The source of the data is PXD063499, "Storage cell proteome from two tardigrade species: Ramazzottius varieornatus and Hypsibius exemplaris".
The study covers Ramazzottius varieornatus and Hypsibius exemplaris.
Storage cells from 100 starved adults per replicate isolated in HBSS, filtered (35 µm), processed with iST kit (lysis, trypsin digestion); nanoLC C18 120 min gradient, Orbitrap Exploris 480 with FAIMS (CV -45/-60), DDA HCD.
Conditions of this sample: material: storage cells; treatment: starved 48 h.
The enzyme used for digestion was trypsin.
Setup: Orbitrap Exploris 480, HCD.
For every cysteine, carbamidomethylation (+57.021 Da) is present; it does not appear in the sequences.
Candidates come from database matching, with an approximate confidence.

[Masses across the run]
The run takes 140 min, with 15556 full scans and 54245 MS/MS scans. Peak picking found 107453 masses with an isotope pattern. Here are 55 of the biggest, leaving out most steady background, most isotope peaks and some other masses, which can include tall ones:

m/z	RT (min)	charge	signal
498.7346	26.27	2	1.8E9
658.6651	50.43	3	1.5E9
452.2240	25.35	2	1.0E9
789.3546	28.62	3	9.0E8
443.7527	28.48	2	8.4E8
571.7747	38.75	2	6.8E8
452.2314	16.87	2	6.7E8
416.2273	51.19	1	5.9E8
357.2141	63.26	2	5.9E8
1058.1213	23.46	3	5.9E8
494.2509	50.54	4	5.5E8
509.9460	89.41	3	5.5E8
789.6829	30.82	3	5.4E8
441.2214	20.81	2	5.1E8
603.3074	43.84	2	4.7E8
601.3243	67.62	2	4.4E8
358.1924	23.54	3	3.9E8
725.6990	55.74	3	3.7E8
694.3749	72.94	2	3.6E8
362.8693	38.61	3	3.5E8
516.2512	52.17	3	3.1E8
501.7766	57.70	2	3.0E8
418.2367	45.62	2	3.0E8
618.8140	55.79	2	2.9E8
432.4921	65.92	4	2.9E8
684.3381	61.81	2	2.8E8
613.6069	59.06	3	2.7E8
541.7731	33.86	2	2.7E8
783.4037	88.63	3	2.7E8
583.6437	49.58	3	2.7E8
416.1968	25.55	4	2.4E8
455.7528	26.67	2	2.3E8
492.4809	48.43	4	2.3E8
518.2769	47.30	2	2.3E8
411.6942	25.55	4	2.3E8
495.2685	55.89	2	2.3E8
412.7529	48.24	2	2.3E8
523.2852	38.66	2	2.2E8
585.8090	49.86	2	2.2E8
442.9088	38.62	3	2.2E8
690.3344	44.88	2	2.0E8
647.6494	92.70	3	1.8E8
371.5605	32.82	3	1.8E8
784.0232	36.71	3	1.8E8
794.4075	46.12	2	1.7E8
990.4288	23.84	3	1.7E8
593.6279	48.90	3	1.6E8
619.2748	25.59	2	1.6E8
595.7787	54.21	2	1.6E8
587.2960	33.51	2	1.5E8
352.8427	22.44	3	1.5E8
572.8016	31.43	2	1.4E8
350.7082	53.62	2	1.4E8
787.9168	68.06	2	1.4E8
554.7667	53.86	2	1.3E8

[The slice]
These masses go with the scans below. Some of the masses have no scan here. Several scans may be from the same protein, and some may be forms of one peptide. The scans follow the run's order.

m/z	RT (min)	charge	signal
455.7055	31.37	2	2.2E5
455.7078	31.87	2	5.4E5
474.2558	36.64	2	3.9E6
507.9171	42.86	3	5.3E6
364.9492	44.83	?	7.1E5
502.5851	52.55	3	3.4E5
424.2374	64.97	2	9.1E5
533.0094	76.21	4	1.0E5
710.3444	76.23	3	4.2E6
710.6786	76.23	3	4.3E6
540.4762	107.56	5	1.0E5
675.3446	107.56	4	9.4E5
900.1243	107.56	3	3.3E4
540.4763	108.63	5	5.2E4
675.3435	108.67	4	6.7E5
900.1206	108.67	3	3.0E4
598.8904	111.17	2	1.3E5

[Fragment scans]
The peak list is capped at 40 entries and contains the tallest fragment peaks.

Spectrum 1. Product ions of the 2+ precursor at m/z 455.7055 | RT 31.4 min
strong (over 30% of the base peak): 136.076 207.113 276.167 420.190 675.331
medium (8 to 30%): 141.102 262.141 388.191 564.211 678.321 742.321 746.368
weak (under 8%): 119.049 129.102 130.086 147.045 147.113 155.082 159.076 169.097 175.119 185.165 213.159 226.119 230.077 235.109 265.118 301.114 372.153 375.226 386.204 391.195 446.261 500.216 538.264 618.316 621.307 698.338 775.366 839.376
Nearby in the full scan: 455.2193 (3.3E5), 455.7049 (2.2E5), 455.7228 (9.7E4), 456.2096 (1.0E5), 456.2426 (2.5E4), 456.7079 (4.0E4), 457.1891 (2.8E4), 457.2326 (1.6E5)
Matched peaks: 175.119 y1+ +R, 276.167 y2+ +T, 391.195 y3+ +D, 538.264 y4+ +F, 742.321 y6+ +GM(ox), 839.376 y7+ +P, 420.190 y7++, 169.097 b2+ +AP, 226.119 b3+ +G, 678.321 y6-CH4SO+, 388.191 y7-CH4SO++, 141.102 a2+, 564.211 PGM(ox)FD internal
Peptide call: APGM(ox)FDTR
Assignment confidence: probable
Source protein: Small ribosomal subunit protein eS1 (RvY_18328-1, A0A1D1WB24)
Looks chimeric with: YAGGDALDK (2+, m/z 455.22): 147.113 y1+, 235.109 b2+, 262.141 y2+, 375.226 y3+, 446.261 y4+, 675.331 y7+, 746.368 y8+

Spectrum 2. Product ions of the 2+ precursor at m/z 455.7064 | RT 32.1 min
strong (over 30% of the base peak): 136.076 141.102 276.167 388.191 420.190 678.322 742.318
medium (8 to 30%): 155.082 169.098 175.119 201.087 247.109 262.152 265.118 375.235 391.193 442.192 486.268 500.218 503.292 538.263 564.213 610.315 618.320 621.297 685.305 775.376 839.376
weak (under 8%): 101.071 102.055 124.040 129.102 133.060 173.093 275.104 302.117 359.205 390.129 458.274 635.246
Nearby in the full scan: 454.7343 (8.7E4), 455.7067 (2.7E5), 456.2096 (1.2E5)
The same precursor as scan 1. Shared peaks include that scan's b2+, y1+, y2+, y3+, y4+, y6+, y7+ and y7++.
Matched peaks: 175.119 y1+ +R, 276.167 y2+ +T, 391.193 y3+ +D, 538.263 y4+ +F, 685.305 y5+ +M(ox), 742.318 y6+ +G, 839.376 y7+ +P, 420.190 y7++, 169.098 b2+ +AP, 635.246 b6+, 621.297 y5-CH4SO+, 678.322 y6-CH4SO+, 775.376 y7-CH4SO+, 388.191 y7-CH4SO++, 141.102 a2+, 155.082 PG internal, 302.117 PGM(ox) internal, 564.213 PGM(ox)FD internal
Peptide call: APGM(ox)FDTR
Assignment confidence: secure
Source protein: Small ribosomal subunit protein eS1 (RvY_18328-1, A0A1D1WB24)

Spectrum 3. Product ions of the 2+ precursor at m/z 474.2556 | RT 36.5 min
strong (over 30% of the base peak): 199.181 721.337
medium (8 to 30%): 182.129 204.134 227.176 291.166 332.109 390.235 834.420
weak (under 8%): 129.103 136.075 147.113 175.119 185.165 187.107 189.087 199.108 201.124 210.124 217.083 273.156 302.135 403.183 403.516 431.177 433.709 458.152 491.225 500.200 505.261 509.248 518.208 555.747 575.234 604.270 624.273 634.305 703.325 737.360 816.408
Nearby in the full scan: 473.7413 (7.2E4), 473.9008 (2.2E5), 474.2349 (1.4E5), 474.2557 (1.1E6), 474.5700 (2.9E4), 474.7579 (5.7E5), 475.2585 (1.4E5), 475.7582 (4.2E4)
Matched peaks: 147.113 y1+ +K, 204.134 y2+ +G, 291.166 y3+ +S, 390.235 y4+ +V, 505.261 y5+ +D, 634.305 y6+ +E, 721.337 y7+ +S, 834.420 y8+ +I, 227.176 b2+ +LI, 129.103 y1-H2O+, 187.107 y2-NH3+, 273.156 y3-H2O+, 703.325 y7-H2O+, 816.408 y8-H2O+, 199.181 a2+, 189.087 SE-CO internal, 201.124 IS internal, 217.083 SE internal, 302.135 DVS internal, 332.109 SED internal, 431.177 SEDV internal
Peptide call: LISEDVSGK
Assignment confidence: secure
Source protein: Small ribosomal subunit protein eS1 (RvY_18328-1, A0A1D1WB24)

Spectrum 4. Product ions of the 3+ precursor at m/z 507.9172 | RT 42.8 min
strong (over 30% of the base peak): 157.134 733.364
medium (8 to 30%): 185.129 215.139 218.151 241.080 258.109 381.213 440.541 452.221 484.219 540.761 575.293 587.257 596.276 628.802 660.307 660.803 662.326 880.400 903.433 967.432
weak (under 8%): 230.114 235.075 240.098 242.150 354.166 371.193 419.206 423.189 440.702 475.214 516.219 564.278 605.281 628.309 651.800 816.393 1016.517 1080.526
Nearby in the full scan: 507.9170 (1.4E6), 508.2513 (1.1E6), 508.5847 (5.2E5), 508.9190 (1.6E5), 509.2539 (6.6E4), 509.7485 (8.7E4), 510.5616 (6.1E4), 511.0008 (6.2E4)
Matched peaks: 218.151 y2+ +AK, 381.213 y3+ +Y, 575.293 y5+ +GH, 662.326 y6+ +S, 733.364 y7+ +A, 880.400 y8+ +M(ox), 440.702 y8++, 967.432 y9+ +S, 484.219 y9++, 540.761 y10++ +L, 605.281 y11++ +E, 185.129 b2+ +AL, 903.433 y9-CH4SO+, 452.221 y9-CH4SO++, 475.214 y9-H2O++, 1016.517 y10-CH4SO+, 596.276 y11-H2O++, 660.307 y12-H2O++, 660.803 y12-NH3++, 157.134 a2+, 230.114 QE-CO internal, 235.075 SM(ox) internal, 240.098 QE-H2O internal, 242.150 LQ internal, 258.109 QE internal, 371.193 LQE internal
Peptide call: ALQELSM(ox)ASGHYAK
Assignment confidence: secure
Source protein: Uncharacterized protein (RvY_02632-1, A0A1D1USG4)

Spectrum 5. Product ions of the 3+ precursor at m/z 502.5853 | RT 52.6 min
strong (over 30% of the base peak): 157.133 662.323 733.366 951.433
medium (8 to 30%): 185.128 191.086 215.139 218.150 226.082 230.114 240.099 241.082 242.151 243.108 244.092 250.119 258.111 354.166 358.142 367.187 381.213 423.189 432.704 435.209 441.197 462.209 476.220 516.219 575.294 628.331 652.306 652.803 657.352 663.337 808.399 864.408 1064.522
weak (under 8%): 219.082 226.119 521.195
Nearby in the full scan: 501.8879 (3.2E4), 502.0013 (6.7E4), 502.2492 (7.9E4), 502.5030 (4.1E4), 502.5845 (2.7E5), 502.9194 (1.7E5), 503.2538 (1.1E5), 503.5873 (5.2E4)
Against scan 4, the neutral mass is about 16.00 Da lighter. The peaks in common include scan 4's b2+, y2+, y3+, y5+, y6+ and y7+. Shifted by that mass, divided by the ion's charge: that scan's y8+ to 864.408, y8++ to 432.704, y9+ to 951.433, y9++ to 476.220.
Matched peaks: 218.150 y2+ +AK, 381.213 y3+ +Y, 575.294 y5+ +GH, 662.323 y6+ +S, 733.366 y7+ +A, 367.187 y7++, 864.408 y8+ +M, 432.704 y8++, 951.433 y9+ +S, 476.220 y9++, 1064.522 y10+ +L, 185.128 b2+ +AL, 652.306 y12-H2O++, 652.803 y12-NH3++, 157.133 a2+, 191.086 SM-CO internal, 219.082 SM internal, 230.114 QE-CO internal, 240.099 QE-H2O internal, 242.151 LQ internal, 258.111 QE internal
Peptide call: ALQELSMASGHYAK
Assignment confidence: secure
Source protein: Uncharacterized protein (RvY_02632-1, A0A1D1USG4)

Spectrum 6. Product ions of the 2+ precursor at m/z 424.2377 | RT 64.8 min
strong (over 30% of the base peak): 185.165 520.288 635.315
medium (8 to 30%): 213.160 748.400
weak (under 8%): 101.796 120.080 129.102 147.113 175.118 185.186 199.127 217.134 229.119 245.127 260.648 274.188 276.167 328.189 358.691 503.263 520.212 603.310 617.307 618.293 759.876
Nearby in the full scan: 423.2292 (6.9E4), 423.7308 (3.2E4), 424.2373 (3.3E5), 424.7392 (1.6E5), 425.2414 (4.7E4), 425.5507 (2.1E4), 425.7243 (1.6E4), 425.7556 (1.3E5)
Matched peaks: 175.118 y1+ +R, 276.167 y2+ +T, 520.288 y4+ +PF, 260.648 y4++, 635.315 y5+ +D, 748.400 y6+ +I, 213.160 b2+ +VI, 328.189 b3+ +D, 503.263 y4-NH3+, 617.307 y5-H2O+, 618.293 y5-NH3+, 185.165 a2+, 217.134 PF-CO internal, 229.119 ID internal, 245.127 PF internal, 120.080 Imm-F
Peptide call: VIDPFTR
Assignment confidence: secure
Source protein: Small ribosomal subunit protein eS1 (RvY_18328-1, A0A1D1WB24)

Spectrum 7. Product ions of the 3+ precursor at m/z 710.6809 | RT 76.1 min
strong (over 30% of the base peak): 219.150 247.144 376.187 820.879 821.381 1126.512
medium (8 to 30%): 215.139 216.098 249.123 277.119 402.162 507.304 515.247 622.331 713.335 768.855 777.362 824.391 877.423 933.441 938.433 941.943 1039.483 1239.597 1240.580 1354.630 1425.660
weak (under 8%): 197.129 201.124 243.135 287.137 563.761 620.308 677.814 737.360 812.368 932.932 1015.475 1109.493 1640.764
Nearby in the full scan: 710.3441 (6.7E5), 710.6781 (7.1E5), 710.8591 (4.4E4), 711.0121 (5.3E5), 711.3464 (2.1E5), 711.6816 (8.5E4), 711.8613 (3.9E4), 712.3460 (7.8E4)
Matched peaks: 507.304 y4+, 622.331 y5+ +D, 737.360 y6+ +D, 824.391 y7+ +S, 938.433 y8+ +N, 1039.483 y9+ +T, 1126.512 y10+ +S, 563.761 y10++, 1239.597 y11+ +L, 620.308 y11++, 1354.630 y12+ +D, 677.814 y12++, 1425.660 y13+ +A, 713.335 y13++, 777.362 y14++ +Q, 1640.764 y15+ +S, 820.879 y15++, 877.423 y16++ +I, 941.943 y17++ +E, 1015.475 y18++ +F, 247.144 b2+ +VF, 376.187 b3+ +E, 1109.493 y10-NH3+, 768.855 y14-NH3++, 812.368 y15-NH3++, 932.932 y17-H2O++, 219.150 a2+, 201.124 IS internal, 215.139 EI-CO internal, 216.098 SQ internal, 243.135 EI internal, 249.123 FE-CO internal, 277.119 FE internal, 287.137 SQA internal, 402.162 SQAD internal, 821.381 y15++ M+1, 933.441 y17-H2O++ M+1
Peptide call: VFEISQADLSTNSDDGFRK picked at isotope +1
Assignment confidence: secure
Source protein: Small ribosomal subunit protein eS1 (RvY_18328-1, A0A1D1WB24)

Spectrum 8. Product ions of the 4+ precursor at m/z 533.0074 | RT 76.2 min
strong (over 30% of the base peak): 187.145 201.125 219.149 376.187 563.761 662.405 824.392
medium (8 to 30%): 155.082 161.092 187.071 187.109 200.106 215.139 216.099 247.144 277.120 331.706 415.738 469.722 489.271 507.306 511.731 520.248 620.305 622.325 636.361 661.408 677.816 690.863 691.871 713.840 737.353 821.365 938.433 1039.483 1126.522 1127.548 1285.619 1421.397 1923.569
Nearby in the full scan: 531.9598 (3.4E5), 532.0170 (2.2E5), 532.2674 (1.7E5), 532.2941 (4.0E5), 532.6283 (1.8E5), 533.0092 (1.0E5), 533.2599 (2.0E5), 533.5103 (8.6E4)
Matched peaks: 507.306 y4+, 622.325 y5+ +D, 737.353 y6+ +D, 824.392 y7+ +S, 938.433 y8+ +N, 469.722 y8++, 1039.483 y9+ +T, 520.248 y9++, 1126.522 y10+ +S, 563.761 y10++, 620.305 y11++ +L, 677.816 y12++ +D, 247.144 b2+ +VF, 376.187 b3+ +E, 489.271 b4+ +I, 511.731 y9-NH3++, 219.149 a2+, 187.071 AD internal, 201.125 IS internal, 216.099 SQ internal, 277.120 FE internal
Peptide call: VFEISQADLSTNSDDGFRK
Assignment confidence: secure
Source protein: Small ribosomal subunit protein eS1 (RvY_18328-1, A0A1D1WB24)

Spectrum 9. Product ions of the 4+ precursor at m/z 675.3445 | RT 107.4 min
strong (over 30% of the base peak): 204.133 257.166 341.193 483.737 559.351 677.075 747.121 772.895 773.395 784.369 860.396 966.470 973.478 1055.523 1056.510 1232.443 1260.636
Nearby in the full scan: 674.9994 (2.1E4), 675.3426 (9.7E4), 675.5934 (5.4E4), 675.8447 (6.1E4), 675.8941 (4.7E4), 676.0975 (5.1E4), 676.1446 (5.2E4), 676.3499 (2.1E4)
Matched peaks: 204.133 y2+ +GK, 341.193 y3+ +H, 860.396 y8+, 973.478 y9+ +I, 1260.636 y12+ +STV, 772.895 y16++, 784.369 b7+, 1055.523 b10+ +LSA, 966.470 b9-H2O+, 483.737 b9-H2O++, 773.395 y16++ M+1
Peptide call: ALHPSDYLSAVGAGVSTVIDM(ox)ASVHGK
Assignment confidence: probable
Source protein: Uncharacterized protein (RvY_02632-1, A0A1D1USG4)

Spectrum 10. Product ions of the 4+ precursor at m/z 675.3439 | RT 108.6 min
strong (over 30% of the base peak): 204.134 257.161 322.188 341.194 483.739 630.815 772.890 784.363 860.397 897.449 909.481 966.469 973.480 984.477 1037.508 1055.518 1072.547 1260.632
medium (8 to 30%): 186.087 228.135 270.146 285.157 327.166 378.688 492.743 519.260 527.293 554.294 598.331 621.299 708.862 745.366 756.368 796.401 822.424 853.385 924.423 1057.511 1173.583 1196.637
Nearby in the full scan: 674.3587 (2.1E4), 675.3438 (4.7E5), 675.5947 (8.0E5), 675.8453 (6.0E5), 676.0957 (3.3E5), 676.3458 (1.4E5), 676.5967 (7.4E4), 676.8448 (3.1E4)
Same precursor as scan 9. Recurring here: that scan's b7+, b10+, y2+, y3+, y8+, y9+, y12+ and y16++.
Matched peaks: 204.134 y2+ +GK, 341.194 y3+ +H, 527.293 y5+ +SV, 598.331 y6+ +A, 745.366 y7+ +M(ox), 860.397 y8+ +D, 973.480 y9+ +I, 1072.547 y10+ +V, 1173.583 y11+ +T, 1260.632 y12+ +S, 630.815 y12++, 708.862 y14++ +GV, 772.890 y16++ +GA, 822.424 y17++ +V, 322.188 b3+ +ALH, 621.299 b6+ +PSD, 784.363 b7+ +Y, 897.449 b8+ +L, 984.477 b9+ +S, 492.743 b9++, 1055.518 b10+ +A, 909.481 y9-CH4SO+, 966.469 b9-H2O+, 483.739 b9-H2O++, 1037.508 b10-H2O+, 519.260 b10-H2O++, 756.368 a7+, 186.087 GAG internal, 228.135 AVG internal, 285.157 VGAG internal
Peptide call: ALHPSDYLSAVGAGVSTVIDM(ox)ASVHGK
Assignment confidence: secure
Source protein: Uncharacterized protein (RvY_02632-1, A0A1D1USG4)

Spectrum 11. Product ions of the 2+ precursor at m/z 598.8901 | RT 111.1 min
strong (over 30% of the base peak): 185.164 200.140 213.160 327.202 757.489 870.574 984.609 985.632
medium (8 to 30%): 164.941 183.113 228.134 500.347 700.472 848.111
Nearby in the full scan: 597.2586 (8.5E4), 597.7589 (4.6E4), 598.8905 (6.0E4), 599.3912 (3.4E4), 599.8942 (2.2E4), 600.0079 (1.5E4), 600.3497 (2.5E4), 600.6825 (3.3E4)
Matched peaks: 500.347 y4+, 700.472 y6+ +SL, 757.489 y7+ +G, 870.574 y8+ +L, 984.609 y9+ +N, 213.160 b2+ +VL, 327.202 b3+ +N, 185.164 a2+, 200.140 LN-CO internal, 228.134 LN internal
Peptide call: VLNLGSLIVLR
Assignment confidence: secure
Source protein: Uncharacterized protein (RvY_02632-1, A0A1D1USG4)

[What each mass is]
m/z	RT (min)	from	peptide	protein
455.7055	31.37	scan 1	APGM(ox)FDTR	Small ribosomal subunit protein eS1 (A0A1D1WB24)
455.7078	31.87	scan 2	APGM(ox)FDTR	Small ribosomal subunit protein eS1 (A0A1D1WB24)
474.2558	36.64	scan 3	LISEDVSGK	Small ribosomal subunit protein eS1 (A0A1D1WB24)
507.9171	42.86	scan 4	ALQELSM(ox)ASGHYAK	Uncharacterized protein (A0A1D1USG4)
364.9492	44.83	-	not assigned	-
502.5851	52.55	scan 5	ALQELSMASGHYAK	Uncharacterized protein (A0A1D1USG4)
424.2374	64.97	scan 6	VIDPFTR	Small ribosomal subunit protein eS1 (A0A1D1WB24)
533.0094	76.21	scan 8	VFEISQADLSTNSDDGFRK	Small ribosomal subunit protein eS1 (A0A1D1WB24)
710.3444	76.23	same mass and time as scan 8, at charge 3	VFEISQADLSTNSDDGFRK	Small ribosomal subunit protein eS1 (A0A1D1WB24)
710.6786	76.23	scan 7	VFEISQADLSTNSDDGFRK picked at isotope +1	Small ribosomal subunit protein eS1 (A0A1D1WB24)
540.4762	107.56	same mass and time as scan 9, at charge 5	ALHPSDYLSAVGAGVSTVIDM(ox)ASVHGK	Uncharacterized protein (A0A1D1USG4)
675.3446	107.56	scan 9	ALHPSDYLSAVGAGVSTVIDM(ox)ASVHGK	Uncharacterized protein (A0A1D1USG4)
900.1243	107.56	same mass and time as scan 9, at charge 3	ALHPSDYLSAVGAGVSTVIDM(ox)ASVHGK	Uncharacterized protein (A0A1D1USG4)
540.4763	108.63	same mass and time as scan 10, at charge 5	ALHPSDYLSAVGAGVSTVIDM(ox)ASVHGK	Uncharacterized protein (A0A1D1USG4)
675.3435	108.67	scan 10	ALHPSDYLSAVGAGVSTVIDM(ox)ASVHGK	Uncharacterized protein (A0A1D1USG4)
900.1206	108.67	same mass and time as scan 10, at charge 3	ALHPSDYLSAVGAGVSTVIDM(ox)ASVHGK	Uncharacterized protein (A0A1D1USG4)
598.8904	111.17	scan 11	VLNLGSLIVLR	Uncharacterized protein (A0A1D1USG4)

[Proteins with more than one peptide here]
- Scans 1, 2, 3, 6, 7 and 8: 4 peptides of Small ribosomal subunit protein eS1 (RvY_18328-1, A0A1D1WB24). These scans cover residues 21-27, 35-42, 66-84 and 87-95 of its 265 residues.
- Scans 4, 5, 9, 10 and 11: 3 peptides of Uncharacterized protein (RvY_02632-1, A0A1D1USG4). These scans cover residues 296-322, 390-403 and 410-420 of its 484 residues.